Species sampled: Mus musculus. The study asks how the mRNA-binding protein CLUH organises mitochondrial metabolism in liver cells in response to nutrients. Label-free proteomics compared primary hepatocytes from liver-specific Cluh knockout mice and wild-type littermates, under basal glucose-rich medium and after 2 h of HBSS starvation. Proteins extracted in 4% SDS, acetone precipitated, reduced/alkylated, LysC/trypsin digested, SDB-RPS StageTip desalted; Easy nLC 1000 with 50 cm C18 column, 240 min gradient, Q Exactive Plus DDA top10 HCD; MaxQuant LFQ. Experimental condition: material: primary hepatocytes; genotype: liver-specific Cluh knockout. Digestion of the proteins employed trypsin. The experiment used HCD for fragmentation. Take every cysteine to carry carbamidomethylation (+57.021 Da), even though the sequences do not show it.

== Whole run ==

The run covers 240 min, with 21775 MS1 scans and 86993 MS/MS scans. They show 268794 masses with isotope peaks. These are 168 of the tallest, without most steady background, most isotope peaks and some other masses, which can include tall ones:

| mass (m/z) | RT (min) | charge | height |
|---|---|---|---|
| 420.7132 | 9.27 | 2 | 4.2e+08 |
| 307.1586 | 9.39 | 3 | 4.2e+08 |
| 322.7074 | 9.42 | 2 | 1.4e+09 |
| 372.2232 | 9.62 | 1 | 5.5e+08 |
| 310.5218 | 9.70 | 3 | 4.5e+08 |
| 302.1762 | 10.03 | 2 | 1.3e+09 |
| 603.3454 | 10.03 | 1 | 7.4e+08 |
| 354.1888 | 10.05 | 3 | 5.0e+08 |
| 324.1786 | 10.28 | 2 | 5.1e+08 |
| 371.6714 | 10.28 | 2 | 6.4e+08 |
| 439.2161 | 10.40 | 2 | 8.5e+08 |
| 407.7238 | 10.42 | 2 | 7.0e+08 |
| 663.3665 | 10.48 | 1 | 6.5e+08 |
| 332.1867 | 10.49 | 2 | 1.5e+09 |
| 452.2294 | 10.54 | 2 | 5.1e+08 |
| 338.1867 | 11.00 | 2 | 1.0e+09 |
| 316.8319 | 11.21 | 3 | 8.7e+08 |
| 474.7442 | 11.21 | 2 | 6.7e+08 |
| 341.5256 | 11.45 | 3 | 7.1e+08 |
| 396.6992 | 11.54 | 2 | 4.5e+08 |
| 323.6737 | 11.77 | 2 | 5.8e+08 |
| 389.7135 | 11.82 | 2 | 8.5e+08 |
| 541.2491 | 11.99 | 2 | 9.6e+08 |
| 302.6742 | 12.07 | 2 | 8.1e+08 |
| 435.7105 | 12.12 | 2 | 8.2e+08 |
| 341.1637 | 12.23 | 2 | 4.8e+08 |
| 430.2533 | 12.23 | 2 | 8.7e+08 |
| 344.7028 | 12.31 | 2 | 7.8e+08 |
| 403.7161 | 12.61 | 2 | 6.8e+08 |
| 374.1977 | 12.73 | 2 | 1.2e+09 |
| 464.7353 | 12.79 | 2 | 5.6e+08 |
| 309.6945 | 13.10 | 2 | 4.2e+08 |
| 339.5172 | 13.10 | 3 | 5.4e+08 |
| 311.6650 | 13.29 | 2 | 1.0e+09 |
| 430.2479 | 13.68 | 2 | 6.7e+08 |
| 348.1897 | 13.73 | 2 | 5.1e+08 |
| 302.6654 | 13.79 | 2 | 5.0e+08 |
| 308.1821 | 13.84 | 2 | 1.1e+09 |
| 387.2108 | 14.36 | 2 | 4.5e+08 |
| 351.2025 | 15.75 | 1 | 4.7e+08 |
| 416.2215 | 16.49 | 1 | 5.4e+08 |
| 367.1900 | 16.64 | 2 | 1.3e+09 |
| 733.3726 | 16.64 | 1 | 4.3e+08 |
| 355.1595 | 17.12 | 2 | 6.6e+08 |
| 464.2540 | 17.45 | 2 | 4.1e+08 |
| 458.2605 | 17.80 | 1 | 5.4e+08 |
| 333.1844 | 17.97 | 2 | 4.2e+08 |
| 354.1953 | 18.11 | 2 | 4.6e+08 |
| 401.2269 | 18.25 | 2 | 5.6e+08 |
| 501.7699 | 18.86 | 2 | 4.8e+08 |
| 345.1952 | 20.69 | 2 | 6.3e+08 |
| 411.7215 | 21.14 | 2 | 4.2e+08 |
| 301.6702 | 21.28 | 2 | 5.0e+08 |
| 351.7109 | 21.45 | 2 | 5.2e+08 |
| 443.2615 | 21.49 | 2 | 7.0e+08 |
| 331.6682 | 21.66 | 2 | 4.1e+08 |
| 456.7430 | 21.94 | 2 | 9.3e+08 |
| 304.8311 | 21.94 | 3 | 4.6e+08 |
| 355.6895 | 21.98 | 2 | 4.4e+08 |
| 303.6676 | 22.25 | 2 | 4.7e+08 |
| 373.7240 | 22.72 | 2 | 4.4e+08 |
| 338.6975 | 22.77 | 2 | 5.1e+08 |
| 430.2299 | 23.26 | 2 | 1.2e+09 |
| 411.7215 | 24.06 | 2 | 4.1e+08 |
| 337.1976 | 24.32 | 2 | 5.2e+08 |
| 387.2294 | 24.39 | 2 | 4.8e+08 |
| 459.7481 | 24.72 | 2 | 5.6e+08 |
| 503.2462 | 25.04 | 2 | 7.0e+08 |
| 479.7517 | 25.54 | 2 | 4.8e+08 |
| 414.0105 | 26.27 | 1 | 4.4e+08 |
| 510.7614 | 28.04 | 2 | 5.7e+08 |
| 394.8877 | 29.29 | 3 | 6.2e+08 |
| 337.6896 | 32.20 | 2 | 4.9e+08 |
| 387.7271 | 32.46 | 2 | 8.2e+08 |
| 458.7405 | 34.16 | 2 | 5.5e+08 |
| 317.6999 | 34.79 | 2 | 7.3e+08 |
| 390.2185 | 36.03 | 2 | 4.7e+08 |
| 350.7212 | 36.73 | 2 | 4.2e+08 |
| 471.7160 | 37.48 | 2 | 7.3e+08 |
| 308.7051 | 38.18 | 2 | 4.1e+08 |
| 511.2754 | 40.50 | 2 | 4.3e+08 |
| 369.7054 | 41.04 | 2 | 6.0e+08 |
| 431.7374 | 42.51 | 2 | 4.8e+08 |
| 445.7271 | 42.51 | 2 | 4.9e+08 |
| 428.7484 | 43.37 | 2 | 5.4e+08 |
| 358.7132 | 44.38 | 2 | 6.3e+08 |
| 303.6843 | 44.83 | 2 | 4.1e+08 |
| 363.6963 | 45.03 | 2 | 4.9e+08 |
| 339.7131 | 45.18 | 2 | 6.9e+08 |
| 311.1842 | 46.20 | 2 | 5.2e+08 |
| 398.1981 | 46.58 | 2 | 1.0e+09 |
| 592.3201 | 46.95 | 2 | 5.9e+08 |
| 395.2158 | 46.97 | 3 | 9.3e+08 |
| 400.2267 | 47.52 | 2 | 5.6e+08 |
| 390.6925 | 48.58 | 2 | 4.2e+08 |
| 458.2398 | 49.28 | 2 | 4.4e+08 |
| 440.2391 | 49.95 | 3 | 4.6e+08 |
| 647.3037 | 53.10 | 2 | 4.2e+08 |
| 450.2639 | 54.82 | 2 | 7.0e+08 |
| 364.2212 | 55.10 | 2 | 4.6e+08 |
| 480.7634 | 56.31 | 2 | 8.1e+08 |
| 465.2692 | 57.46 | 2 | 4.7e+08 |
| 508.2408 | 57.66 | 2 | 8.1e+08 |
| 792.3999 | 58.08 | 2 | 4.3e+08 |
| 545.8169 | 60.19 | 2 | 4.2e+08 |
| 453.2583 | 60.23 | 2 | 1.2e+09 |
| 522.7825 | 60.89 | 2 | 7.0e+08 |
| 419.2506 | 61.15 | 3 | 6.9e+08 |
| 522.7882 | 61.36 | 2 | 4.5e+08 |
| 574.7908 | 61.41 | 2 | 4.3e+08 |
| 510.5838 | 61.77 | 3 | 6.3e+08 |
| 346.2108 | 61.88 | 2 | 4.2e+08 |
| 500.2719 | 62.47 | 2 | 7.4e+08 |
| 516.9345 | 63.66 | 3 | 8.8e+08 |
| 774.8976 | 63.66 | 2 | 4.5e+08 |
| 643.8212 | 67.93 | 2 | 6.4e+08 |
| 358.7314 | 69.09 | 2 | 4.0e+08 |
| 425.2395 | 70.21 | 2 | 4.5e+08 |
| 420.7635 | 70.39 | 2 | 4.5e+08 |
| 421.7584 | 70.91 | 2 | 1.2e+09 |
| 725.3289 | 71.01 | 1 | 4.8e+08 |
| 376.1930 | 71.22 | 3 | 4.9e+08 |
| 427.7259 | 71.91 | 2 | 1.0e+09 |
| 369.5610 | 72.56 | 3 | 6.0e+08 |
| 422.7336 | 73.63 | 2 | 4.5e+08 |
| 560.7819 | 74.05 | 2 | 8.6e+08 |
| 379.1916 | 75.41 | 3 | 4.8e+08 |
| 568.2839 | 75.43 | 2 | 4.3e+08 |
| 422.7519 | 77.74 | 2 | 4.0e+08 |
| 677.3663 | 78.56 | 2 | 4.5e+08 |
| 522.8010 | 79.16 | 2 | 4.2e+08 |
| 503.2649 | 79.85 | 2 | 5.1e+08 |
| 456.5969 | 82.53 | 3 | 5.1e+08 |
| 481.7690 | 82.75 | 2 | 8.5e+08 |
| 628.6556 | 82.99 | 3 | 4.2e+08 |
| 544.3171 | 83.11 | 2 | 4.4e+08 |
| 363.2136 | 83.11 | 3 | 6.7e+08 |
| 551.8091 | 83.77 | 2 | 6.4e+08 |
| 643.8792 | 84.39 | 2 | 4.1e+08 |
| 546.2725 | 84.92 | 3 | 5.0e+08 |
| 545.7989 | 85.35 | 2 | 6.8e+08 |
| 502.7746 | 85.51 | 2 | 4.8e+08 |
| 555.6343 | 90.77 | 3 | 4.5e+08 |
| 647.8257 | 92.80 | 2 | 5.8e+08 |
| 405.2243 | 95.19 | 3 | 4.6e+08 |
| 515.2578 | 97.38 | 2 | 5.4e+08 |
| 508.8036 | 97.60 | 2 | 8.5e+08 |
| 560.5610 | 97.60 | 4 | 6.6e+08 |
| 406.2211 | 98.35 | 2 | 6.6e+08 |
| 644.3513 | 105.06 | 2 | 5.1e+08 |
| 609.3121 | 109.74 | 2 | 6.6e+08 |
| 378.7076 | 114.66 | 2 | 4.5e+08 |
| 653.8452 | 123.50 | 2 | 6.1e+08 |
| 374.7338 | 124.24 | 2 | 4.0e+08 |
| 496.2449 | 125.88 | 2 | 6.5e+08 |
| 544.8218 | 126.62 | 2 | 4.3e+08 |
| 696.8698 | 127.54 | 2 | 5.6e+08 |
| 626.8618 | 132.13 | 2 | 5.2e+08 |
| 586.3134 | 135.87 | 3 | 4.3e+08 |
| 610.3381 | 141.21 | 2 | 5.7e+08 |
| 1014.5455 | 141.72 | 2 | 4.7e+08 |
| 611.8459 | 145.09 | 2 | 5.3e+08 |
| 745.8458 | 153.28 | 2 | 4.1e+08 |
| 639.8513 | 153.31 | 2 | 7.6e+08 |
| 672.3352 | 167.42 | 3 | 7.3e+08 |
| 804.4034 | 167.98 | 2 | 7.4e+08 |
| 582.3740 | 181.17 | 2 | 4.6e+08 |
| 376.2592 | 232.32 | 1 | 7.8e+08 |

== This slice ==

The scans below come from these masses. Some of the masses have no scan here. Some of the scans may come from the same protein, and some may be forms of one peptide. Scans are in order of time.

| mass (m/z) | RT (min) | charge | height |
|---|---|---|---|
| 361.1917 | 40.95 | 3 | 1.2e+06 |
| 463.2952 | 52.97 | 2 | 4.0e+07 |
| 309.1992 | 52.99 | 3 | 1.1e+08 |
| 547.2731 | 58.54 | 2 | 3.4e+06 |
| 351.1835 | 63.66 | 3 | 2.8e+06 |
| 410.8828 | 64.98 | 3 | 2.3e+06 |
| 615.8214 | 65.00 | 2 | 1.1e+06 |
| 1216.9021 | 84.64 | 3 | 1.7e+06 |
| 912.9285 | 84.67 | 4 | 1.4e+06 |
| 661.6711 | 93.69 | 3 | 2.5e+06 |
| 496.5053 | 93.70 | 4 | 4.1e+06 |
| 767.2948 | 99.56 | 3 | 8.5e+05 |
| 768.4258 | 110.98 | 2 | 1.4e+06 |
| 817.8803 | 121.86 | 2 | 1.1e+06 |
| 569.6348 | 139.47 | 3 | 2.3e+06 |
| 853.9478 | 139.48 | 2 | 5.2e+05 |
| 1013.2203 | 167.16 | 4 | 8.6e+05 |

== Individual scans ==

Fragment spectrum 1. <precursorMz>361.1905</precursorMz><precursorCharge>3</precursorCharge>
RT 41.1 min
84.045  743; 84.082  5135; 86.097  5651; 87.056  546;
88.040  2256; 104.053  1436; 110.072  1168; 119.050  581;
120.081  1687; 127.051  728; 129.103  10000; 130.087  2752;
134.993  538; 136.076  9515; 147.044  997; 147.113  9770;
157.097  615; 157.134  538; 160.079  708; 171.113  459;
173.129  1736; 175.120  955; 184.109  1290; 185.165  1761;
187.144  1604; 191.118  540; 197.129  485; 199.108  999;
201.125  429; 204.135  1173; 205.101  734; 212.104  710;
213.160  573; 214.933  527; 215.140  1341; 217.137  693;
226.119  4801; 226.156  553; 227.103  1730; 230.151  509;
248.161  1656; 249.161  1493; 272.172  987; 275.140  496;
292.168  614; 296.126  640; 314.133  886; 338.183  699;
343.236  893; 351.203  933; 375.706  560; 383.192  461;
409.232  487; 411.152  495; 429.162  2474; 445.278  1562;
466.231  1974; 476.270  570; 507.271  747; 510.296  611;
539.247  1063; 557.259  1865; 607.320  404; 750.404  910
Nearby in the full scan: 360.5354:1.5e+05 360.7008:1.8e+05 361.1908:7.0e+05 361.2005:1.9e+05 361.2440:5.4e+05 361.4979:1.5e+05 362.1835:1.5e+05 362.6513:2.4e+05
Peak labels:
m/z 86.097: immonium L/I
m/z 87.056: immonium N
m/z 104.053: immonium M
m/z 110.072: immonium H
m/z 175.120: y1
m/z 205.101: a2
m/z 272.172: y2
m/z 375.706: y6++
m/z 409.232: y3
m/z 750.404: y6
Leading candidate: MTVNNLHPR
Estimated confidence: 35%
Close rivals: something unlisted (65%)

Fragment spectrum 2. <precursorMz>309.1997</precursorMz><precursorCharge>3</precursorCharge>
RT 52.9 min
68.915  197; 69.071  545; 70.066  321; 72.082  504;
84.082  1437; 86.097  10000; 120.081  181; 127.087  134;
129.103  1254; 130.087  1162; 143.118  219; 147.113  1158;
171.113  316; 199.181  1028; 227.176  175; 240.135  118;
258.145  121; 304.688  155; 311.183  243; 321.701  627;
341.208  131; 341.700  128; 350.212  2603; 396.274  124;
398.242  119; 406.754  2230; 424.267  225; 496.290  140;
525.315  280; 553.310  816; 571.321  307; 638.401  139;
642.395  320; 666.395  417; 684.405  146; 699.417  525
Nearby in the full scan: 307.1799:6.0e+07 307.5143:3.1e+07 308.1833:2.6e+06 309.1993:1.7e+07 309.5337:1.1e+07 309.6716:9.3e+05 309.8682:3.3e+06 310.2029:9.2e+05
Peak labels:
m/z 70.066: immonium P
m/z 84.082: immonium K-NH3
m/z 86.097: immonium L/I
m/z 129.103: y1-H2O
m/z 130.087: y1-NH3
m/z 143.118: LG-CO internal
m/z 147.113: y1
m/z 171.113: LG internal
m/z 199.181: a2
m/z 227.176: b2
m/z 258.145: y2-H2O
m/z 311.183: GPR internal
m/z 321.701: y5++
m/z 341.208: y6-H2O++
m/z 341.700: y6-NH3++
m/z 350.212: y6++
m/z 398.242: y7-NH3++
m/z 406.754: y7++
m/z 424.267: LGPR internal
m/z 496.290: PRLE internal
m/z 642.395: y5
m/z 699.417: y6
Leading candidate: ILGPRLEK
Estimated confidence: 99%
Close rivals: none found

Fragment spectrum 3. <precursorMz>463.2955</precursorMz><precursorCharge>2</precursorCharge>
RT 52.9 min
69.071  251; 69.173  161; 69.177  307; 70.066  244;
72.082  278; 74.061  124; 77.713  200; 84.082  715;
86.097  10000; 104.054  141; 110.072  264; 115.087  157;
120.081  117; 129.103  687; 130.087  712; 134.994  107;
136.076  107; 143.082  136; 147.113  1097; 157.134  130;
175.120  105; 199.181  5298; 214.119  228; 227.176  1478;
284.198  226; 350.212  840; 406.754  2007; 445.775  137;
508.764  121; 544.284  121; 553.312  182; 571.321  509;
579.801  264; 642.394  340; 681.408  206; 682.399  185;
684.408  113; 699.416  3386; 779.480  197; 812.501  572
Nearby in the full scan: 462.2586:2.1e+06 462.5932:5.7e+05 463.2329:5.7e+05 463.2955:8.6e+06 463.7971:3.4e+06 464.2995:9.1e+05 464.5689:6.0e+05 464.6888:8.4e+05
Same neutral mass as scan 2, at another charge and at about the same time. Recurring here: scan 2's b2, y1, y5, y6, y6++ and y7++.
Peak labels:
m/z 70.066: immonium P
m/z 84.082: immonium K-NH3
m/z 86.097: immonium L/I
m/z 129.103: y1-H2O
m/z 130.087: y1-NH3
m/z 147.113: y1
m/z 199.181: a2
m/z 227.176: b2
m/z 284.198: b3
m/z 350.212: y6++
m/z 406.754: y7++
m/z 642.394: y5
m/z 681.408: y6-H2O
m/z 699.416: y6
m/z 779.480: b7
m/z 812.501: y7
Leading candidate: ILGPRLEK
Estimated confidence: 90%
Close rivals: none found

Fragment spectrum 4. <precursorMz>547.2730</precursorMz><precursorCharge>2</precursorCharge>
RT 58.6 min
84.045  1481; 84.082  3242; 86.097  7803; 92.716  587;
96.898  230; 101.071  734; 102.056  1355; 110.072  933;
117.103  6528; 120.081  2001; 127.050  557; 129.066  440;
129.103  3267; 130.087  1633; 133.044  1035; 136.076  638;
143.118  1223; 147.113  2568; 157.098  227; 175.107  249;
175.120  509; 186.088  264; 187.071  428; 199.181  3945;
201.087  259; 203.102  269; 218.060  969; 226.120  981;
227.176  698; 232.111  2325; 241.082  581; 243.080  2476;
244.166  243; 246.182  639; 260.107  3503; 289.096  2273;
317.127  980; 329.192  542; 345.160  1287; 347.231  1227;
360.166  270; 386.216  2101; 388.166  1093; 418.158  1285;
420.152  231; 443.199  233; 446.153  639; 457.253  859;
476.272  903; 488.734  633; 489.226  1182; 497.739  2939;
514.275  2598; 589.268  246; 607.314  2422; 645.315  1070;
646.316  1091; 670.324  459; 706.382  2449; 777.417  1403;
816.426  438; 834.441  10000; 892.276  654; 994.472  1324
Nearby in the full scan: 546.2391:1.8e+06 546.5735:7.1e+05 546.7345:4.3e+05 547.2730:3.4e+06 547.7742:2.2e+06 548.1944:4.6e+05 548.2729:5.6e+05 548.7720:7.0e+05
Peak labels:
m/z 84.045: immonium E-H2O
m/z 84.082: immonium K-NH3
m/z 102.056: immonium E
m/z 129.103: y1-H2O
m/z 130.087: y1-NH3
m/z 133.044: immonium C(cam)
m/z 147.113: y1
m/z 232.111: a2
m/z 246.182: y2
m/z 260.107: b2
m/z 289.096: CGA internal
m/z 317.127: b3
m/z 347.231: y3
m/z 388.166: b4
m/z 476.272: y4
m/z 488.734: y9-H2O++
m/z 489.226: y9-NH3++
m/z 497.739: y9++
m/z 607.314: y5
m/z 706.382: y6
m/z 777.417: y7
m/z 816.426: y8-H2O
m/z 834.441: y8
m/z 994.472: y9
Leading candidate: VCGAVMETVK
Estimated confidence: 99%
Close rivals: none found

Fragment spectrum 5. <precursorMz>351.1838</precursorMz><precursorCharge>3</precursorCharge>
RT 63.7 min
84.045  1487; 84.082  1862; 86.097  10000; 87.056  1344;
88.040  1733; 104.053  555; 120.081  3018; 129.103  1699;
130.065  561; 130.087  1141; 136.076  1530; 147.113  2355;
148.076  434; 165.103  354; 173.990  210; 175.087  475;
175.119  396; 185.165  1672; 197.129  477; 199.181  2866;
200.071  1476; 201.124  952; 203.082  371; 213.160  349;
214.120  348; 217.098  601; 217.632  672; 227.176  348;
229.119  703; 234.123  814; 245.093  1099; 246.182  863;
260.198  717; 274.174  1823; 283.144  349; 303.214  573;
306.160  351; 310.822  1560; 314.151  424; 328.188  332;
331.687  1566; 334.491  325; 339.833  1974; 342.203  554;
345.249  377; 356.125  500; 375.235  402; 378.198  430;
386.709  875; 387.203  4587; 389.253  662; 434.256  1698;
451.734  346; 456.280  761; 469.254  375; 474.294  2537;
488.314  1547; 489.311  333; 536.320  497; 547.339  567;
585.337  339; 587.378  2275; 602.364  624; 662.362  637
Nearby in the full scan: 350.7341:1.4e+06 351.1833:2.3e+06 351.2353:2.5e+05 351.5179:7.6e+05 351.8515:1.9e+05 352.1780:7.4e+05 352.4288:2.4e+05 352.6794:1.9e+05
Peak labels:
m/z 84.045: immonium Q-NH3
m/z 84.082: immonium K-NH3
m/z 86.097: immonium L/I
m/z 87.056: a1
m/z 88.040: immonium D
m/z 104.053: immonium M
m/z 120.081: immonium F
m/z 129.103: y1-H2O
m/z 130.087: y1-NH3
m/z 147.113: y1
m/z 201.124: DI-CO internal
m/z 217.632: y3++
m/z 229.119: DI internal
m/z 234.123: a2
m/z 245.093: b2-NH3
m/z 274.174: y4++
m/z 303.214: y2
m/z 331.687: y5++
m/z 386.709: y6-H2O++
m/z 387.203: y6-NH3++
m/z 434.256: y3
m/z 469.254: y7++
m/z 547.339: y4
m/z 662.362: y5
Leading candidate: NFQDIMRK
Estimated confidence: 99%
Close rivals: none found

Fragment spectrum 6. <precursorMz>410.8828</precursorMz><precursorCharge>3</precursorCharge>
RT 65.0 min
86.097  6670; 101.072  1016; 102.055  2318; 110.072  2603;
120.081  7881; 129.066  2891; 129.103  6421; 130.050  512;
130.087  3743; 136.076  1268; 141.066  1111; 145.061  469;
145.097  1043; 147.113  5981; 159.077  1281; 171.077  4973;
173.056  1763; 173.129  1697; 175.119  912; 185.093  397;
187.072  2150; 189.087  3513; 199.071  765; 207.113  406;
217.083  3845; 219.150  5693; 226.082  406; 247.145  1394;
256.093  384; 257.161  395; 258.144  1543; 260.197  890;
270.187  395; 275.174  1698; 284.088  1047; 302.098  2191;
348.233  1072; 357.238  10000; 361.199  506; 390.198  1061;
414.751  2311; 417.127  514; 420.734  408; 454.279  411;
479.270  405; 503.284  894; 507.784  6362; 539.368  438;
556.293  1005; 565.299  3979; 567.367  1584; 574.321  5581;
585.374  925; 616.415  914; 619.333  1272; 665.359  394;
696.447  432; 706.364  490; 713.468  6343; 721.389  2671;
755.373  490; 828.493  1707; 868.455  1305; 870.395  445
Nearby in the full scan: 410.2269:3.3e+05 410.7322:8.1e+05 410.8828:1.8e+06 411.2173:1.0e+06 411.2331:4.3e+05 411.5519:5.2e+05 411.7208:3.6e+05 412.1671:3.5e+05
Peak labels:
m/z 86.097: immonium L/I
m/z 102.055: immonium E
m/z 129.103: y1-H2O
m/z 130.087: y1-NH3
m/z 145.061: DG-CO internal
m/z 147.113: y1
m/z 159.077: GE-CO internal
m/z 173.056: DG internal
m/z 185.093: PS internal
m/z 187.072: GE internal
m/z 189.087: a2
m/z 199.071: b2-H2O
m/z 217.083: b2
m/z 256.093: b3-H2O
m/z 260.197: y2
m/z 284.088: DGE-H2O internal
m/z 302.098: DGE internal
m/z 348.233: y6-H2O++
m/z 357.238: y6++
m/z 414.751: y7++
m/z 417.127: DGED internal
m/z 454.279: PSRL internal
m/z 479.270: y8++
m/z 507.784: y9++
m/z 556.293: y10-H2O++
m/z 565.299: y10++
m/z 616.415: y5
m/z 696.447: y6-NH3
m/z 713.468: y6
m/z 828.493: y7
Leading candidate: TDGEDPSRLLK
Estimated confidence: 99%
Close rivals: none found

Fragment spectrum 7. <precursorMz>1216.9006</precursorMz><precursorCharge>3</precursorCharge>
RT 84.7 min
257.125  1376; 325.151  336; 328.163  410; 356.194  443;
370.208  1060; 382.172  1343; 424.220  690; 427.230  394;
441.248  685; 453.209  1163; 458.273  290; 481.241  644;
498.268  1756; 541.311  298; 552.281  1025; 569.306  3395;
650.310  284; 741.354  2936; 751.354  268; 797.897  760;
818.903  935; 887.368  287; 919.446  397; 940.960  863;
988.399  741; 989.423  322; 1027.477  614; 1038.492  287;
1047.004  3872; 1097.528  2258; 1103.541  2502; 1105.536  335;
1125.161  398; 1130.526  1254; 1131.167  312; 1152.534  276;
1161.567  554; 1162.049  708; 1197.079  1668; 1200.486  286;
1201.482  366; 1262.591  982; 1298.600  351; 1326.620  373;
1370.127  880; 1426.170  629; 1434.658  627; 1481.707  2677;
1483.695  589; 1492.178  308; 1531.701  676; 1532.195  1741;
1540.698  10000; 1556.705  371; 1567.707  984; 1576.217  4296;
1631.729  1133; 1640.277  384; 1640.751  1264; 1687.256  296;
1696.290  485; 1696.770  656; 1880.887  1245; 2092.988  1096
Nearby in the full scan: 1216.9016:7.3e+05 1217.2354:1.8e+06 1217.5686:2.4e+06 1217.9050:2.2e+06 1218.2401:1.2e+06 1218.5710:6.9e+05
Peak labels:
m/z 257.125: QQ internal
m/z 328.163: QQA internal
m/z 356.194: VQQ internal
m/z 370.208: b4
m/z 427.230: AVQQ internal
m/z 481.241: b5-NH3
m/z 498.268: b5
m/z 541.311: a6
m/z 552.281: y12++
m/z 569.306: b6
m/z 650.310: y7
m/z 741.354: y16++
m/z 751.354: y8
m/z 797.897: y17++
m/z 919.446: y10
m/z 940.960: y20++
m/z 1038.492: y22-NH3++
m/z 1047.004: y22++
m/z 1097.528: y23++
m/z 1103.541: y12
m/z 1152.534: y24-H2O++
m/z 1161.567: y24++
m/z 1197.079: y25++
m/z 1262.591: y26++
m/z 1326.620: y27++
m/z 1370.127: y28++
m/z 1426.170: y29-NH3++
m/z 1434.658: y29++
m/z 1481.707: y16
m/z 1492.178: y30++
m/z 1531.701: y31-H2O++
m/z 1532.195: y31-NH3++
m/z 1540.698: y31++
m/z 1556.705: b15
m/z 1567.707: y32-NH3++
m/z 1576.217: y32++
m/z 1631.729: y33-NH3++
m/z 1880.887: y20
m/z 2092.988: y22
Leading candidate: AAVQQAPDESQMAQTPDGTQLPSGHPSPATSQGSGSK
Estimated confidence: 99%
Close rivals: none found

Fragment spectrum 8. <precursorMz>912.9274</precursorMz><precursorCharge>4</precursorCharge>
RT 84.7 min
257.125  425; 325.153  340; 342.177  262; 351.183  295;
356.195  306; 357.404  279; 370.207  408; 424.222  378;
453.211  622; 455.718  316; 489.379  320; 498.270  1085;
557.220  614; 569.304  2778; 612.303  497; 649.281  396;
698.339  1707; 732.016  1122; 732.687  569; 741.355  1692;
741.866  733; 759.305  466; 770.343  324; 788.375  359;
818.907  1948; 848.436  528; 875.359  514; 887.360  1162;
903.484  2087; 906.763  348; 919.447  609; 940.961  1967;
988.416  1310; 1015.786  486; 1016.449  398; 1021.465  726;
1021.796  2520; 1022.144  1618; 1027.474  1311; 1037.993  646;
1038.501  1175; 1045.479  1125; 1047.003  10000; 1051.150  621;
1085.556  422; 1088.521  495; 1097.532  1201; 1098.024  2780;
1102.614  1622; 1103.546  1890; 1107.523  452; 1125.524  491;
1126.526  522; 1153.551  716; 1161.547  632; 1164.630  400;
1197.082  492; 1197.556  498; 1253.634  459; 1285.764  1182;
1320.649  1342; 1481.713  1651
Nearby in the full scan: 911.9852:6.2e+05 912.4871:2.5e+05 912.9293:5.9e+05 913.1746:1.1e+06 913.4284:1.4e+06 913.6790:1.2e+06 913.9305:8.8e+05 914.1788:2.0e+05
Same neutral mass as scan 7, at another charge and at about the same time. The peaks in common include scan 7's y12, y16, y16++, y20++, y22++, y23++, y24++ and y25++.
Peak labels:
m/z 257.125: QQ internal
m/z 356.195: VQQ internal
m/z 370.207: b4
m/z 498.270: b5
m/z 557.220: PDESQ internal
m/z 569.304: b6
m/z 612.303: PDGTQL internal
m/z 698.339: y22+++
m/z 732.016: y23+++
m/z 741.355: y16++
m/z 919.447: y10
m/z 940.961: y20++
m/z 1027.474: y31+++
m/z 1037.993: y22-H2O++
m/z 1038.501: y22-NH3++
m/z 1047.003: y22++
m/z 1051.150: y32+++
m/z 1088.521: y23-H2O++
m/z 1097.532: y23++
m/z 1103.546: y12
m/z 1107.523: b11-H2O
m/z 1125.524: b11
m/z 1126.526: b11 isotope
m/z 1161.547: y24++
m/z 1197.082: y25++
m/z 1481.713: y16
Leading candidate: AAVQQAPDESQMAQTPDGTQLPSGHPSPATSQGSGSK
Estimated confidence: 90%
Close rivals: none found

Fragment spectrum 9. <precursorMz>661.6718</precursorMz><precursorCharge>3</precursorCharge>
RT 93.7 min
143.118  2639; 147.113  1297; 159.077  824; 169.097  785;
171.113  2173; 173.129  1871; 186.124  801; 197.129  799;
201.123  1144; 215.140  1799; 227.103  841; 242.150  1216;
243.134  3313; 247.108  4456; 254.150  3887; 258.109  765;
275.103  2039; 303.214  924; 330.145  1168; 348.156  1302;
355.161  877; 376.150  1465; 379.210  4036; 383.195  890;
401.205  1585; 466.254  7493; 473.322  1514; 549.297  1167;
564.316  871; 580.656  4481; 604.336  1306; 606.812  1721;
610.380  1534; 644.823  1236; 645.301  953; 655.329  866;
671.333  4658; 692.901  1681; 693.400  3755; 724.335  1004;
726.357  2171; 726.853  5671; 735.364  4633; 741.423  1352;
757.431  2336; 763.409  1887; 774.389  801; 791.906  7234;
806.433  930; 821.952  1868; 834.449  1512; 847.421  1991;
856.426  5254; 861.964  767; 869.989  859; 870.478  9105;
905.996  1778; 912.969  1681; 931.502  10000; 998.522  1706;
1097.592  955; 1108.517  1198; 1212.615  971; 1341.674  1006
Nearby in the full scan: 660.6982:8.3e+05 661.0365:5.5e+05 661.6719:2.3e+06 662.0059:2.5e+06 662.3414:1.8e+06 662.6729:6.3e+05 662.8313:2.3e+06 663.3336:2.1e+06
Peak labels:
m/z 143.118: AV-CO internal
m/z 147.113: y1
m/z 159.077: b2
m/z 171.113: AV internal
m/z 173.129: SL-CO internal
m/z 201.123: SL internal
m/z 215.140: LE-CO internal
m/z 242.150: LQ internal
m/z 243.134: LE internal
m/z 254.150: b3-H2O
m/z 258.109: QE internal
m/z 303.214: y2
m/z 383.195: b4-H2O
m/z 401.205: b4
m/z 473.322: y4
m/z 549.297: y9++
m/z 606.812: y10++
m/z 610.380: y5
m/z 671.333: y11++
m/z 726.357: y12-H2O++
m/z 726.853: y12-NH3++
m/z 735.364: y12++
m/z 741.423: y6
m/z 791.906: y13++
m/z 847.421: y14-H2O++
m/z 856.426: y14++
m/z 912.969: y15++
m/z 998.522: y8
m/z 1097.592: y9
m/z 1212.615: y10
Leading candidate: ASLELQEDVQEMHAVRK
Estimated confidence: 99%
Close rivals: none found

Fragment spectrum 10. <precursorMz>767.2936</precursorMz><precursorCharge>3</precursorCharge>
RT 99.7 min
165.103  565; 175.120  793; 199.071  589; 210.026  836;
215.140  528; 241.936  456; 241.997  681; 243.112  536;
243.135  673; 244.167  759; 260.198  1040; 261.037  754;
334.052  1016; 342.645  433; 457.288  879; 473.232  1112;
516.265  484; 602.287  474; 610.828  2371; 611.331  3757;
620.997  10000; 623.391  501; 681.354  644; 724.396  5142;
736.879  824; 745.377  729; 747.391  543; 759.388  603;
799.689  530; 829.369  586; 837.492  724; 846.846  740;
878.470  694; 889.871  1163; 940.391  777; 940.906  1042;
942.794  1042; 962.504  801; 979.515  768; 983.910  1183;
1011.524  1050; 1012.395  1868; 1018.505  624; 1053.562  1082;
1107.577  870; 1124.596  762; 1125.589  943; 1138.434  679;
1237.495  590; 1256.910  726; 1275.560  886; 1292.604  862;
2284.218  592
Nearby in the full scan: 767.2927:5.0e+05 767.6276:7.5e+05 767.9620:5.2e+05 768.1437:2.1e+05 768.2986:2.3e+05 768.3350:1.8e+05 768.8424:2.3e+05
Peak labels: no assignments
Leading candidate: not identified

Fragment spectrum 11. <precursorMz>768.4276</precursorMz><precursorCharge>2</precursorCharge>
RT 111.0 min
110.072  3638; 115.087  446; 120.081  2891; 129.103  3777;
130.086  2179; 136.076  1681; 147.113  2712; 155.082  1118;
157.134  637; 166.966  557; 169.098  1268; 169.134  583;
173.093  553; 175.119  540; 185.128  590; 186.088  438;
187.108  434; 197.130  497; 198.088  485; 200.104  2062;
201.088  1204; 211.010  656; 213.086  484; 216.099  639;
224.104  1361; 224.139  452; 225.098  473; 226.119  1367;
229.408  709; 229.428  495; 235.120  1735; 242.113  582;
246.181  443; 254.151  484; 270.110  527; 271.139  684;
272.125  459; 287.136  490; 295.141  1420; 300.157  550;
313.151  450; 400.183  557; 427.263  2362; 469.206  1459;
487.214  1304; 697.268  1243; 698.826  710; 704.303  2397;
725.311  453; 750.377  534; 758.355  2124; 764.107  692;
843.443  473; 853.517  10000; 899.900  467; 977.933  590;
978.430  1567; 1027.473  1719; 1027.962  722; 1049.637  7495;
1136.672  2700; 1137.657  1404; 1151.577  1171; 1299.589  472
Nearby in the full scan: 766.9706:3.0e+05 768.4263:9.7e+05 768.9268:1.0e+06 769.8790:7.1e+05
Peak labels:
m/z 129.103: y1-H2O
m/z 130.086: y1-NH3
m/z 147.113: y1
m/z 173.093: a2
m/z 201.088: b2
m/z 246.181: y2
m/z 271.139: AAQ internal
m/z 272.125: b3
m/z 287.136: AQS internal
m/z 295.141: QSP-H2O internal
m/z 313.151: QSP internal
m/z 400.183: b4
m/z 427.263: y8++
m/z 469.206: b5-H2O
m/z 487.214: b5
m/z 853.517: y8
m/z 1049.637: y10
m/z 1136.672: y11
Leading candidate: EAAQSPVPPSLVNVK
Estimated confidence: 99%
Close rivals: none found

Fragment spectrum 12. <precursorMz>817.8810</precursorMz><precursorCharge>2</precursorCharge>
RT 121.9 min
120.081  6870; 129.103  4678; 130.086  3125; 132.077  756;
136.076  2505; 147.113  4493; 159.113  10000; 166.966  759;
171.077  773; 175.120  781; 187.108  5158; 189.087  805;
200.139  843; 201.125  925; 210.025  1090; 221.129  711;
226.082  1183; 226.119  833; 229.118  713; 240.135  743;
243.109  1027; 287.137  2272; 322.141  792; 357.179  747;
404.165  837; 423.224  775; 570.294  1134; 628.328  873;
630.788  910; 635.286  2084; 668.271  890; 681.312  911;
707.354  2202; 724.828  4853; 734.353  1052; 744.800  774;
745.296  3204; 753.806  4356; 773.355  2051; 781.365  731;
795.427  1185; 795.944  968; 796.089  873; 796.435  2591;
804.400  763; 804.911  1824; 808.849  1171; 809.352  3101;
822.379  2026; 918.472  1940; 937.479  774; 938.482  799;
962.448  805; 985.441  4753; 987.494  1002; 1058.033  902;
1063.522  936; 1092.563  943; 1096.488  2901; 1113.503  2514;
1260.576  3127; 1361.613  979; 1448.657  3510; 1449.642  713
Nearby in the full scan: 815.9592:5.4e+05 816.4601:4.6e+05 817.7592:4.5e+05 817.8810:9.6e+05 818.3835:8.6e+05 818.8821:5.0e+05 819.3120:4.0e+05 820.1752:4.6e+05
Peak labels:
m/z 120.081: immonium F
m/z 129.103: y1-H2O
m/z 130.086: y1-NH3
m/z 136.076: immonium Y
m/z 147.113: y1
m/z 159.113: a2
m/z 171.077: ST-H2O internal
m/z 187.108: b2
m/z 189.087: ST internal
m/z 357.179: b4-H2O
m/z 423.224: y3
m/z 570.294: y4
m/z 630.788: y9++
m/z 681.312: y10++
m/z 707.354: y5
m/z 724.828: y11++
m/z 822.379: y6
m/z 985.441: y7
m/z 1096.488: y8-NH3
m/z 1113.503: y8
m/z 1260.576: y9
m/z 1361.613: y10
m/z 1448.657: y11
Leading candidate: SVSTFQYDHFFEK
Estimated confidence: 99%
Close rivals: none found

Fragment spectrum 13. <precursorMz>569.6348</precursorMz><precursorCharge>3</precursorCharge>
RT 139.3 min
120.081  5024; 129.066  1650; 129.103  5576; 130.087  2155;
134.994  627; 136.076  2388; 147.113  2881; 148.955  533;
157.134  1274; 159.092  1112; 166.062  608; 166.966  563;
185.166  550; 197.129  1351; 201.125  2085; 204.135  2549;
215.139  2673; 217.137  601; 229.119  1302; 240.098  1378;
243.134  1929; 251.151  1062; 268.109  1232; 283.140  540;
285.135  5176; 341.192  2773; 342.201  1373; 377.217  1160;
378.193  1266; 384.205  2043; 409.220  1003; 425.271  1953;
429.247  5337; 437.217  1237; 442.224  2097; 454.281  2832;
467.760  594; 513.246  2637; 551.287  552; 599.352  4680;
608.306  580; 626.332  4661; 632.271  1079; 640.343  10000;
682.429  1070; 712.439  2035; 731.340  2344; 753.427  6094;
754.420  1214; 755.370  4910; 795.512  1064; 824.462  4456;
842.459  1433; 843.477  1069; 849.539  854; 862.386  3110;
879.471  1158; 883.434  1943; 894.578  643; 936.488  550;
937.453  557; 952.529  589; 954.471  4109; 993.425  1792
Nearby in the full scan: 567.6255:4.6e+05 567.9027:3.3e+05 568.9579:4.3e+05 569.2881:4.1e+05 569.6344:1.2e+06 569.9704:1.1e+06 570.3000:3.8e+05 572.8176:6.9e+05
Peak labels:
m/z 120.081: immonium F
m/z 129.103: y1-H2O
m/z 130.087: y1-NH3
m/z 147.113: y1
m/z 201.125: VE-CO internal
m/z 204.135: y2
m/z 215.139: EL-CO internal
m/z 229.119: VE internal
m/z 243.134: EL internal
m/z 251.151: LH internal
m/z 285.135: b2
m/z 341.192: y3
m/z 342.201: VEL internal
m/z 377.217: y7++
m/z 378.193: b6++
m/z 384.205: b3
m/z 437.217: ADLH internal
m/z 442.224: b7++
m/z 454.281: y4
m/z 467.760: y9-H2O++
m/z 513.246: b4
m/z 626.332: b5
m/z 640.343: y6
m/z 753.427: y7
m/z 755.370: b6
m/z 824.462: y8
m/z 883.434: b7
m/z 937.453: b8-NH3
m/z 952.529: y9
m/z 954.471: b8
Leading candidate: FHVELEQALADLHGK
Estimated confidence: 99%
Close rivals: none found
Further peaks fit a co-eluting peptide: KDCEVVMMIGLPGAGK/3 at m/z 568.96, with y5 429.247, y7 599.352, b5 632.271, y8 712.439, b6 731.340, y9 843.477, b7 862.386, b8 993.425

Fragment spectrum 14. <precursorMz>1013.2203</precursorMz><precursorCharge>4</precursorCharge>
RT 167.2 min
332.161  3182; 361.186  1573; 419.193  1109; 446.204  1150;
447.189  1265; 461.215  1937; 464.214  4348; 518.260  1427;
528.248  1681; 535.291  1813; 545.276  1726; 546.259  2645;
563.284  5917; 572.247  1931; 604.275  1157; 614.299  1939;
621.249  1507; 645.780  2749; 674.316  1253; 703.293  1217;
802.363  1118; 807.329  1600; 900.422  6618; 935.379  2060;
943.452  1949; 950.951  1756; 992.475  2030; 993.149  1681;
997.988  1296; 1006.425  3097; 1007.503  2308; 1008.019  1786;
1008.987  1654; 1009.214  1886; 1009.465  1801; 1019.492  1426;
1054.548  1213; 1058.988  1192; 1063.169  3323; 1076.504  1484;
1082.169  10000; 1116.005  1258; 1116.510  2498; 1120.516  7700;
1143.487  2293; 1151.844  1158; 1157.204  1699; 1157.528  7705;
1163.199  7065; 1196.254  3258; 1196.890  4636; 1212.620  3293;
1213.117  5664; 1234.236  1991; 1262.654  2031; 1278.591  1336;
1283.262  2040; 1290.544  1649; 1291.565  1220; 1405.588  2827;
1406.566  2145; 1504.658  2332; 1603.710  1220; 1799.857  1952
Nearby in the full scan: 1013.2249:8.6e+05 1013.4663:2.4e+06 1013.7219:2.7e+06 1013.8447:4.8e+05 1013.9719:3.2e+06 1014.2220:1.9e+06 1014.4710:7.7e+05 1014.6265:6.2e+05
Peak labels:
m/z 332.161: b3-H2O
m/z 361.186: FNV internal
m/z 446.204: b4-H2O
m/z 447.189: b4-NH3
m/z 461.215: y4
m/z 464.214: b4
m/z 535.291: a5
m/z 545.276: b5-H2O
m/z 546.259: b5-NH3
m/z 563.284: b5
m/z 572.247: y9++
m/z 621.249: y5
m/z 645.780: y10++
m/z 674.316: b6-NH3
m/z 703.293: y11++
m/z 802.363: y13++
m/z 807.329: y6
m/z 900.422: y15++
m/z 935.379: y7
m/z 943.452: y24+++
m/z 950.951: y16++
m/z 992.475: y25+++
m/z 1006.425: y8
m/z 1058.988: y18++
m/z 1063.169: y27+++
m/z 1082.169: y28+++
m/z 1116.005: y19++
m/z 1116.510: y19++ isotope
m/z 1120.516: y29+++
m/z 1143.487: y9
m/z 1163.199: y30+++
m/z 1234.236: y32+++
m/z 1283.262: y33+++
m/z 1290.544: y10
m/z 1405.588: y11
m/z 1504.658: y12
m/z 1603.710: y13
m/z 1799.857: y15
Leading candidate: TTFNVQDGPDFQDRVVNSETPVVVDFHAQWCGPCK
Estimated confidence: 99%
Close rivals: none found

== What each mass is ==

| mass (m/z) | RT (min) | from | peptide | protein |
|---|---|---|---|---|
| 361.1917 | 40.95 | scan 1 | MTVNNLHPR (only a guess) | Poldip3, if the peptide is right |
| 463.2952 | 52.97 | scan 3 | ILGPRLEK | Txn2 |
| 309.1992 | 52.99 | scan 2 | ILGPRLEK | Txn2 |
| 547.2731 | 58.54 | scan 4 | VCGAVMETVK | Alas1 |
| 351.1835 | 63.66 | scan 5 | NFQDIMRK | Alas1 |
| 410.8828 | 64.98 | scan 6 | TDGEDPSRLLK | Alas1 |
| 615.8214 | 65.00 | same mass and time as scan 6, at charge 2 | TDGEDPSRLLK | Alas1 |
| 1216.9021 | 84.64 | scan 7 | AAVQQAPDESQMAQTPDGTQLPSGHPSPATSQGSGSK | Alas1 |
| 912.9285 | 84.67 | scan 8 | AAVQQAPDESQMAQTPDGTQLPSGHPSPATSQGSGSK | Alas1 |
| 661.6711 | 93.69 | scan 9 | ASLELQEDVQEMHAVRK | Alas1 |
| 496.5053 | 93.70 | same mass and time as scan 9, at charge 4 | ASLELQEDVQEMHAVRK | Alas1 |
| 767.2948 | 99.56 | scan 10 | no label | - |
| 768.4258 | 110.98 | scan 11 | EAAQSPVPPSLVNVK | Alas1 |
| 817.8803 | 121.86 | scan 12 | SVSTFQYDHFFEK | Alas1 |
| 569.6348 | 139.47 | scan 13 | FHVELEQALADLHGK | Alas1 |
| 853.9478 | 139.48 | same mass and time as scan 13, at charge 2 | FHVELEQALADLHGK | Alas1 |
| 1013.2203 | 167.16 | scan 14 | TTFNVQDGPDFQDRVVNSETPVVVDFHAQWCGPCK | Txn2 |

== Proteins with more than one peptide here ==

- Scans 2, 3 and 14: 2 peptides of Thioredoxin, mitochondrial (Txn2, P97493). These scans cover residues 60-102 of its 166 residues.
- Scans 4, 5, 6, 7, 8, 9, 11, 12 and 13: 8 peptides of 5-aminolevulinate synthase, non-specific, mitochondrial (Alas1, Q8VC19). These scans cover residues 73-109, 128-178, 195-207, 264-273 and 291-305 of its 642 residues.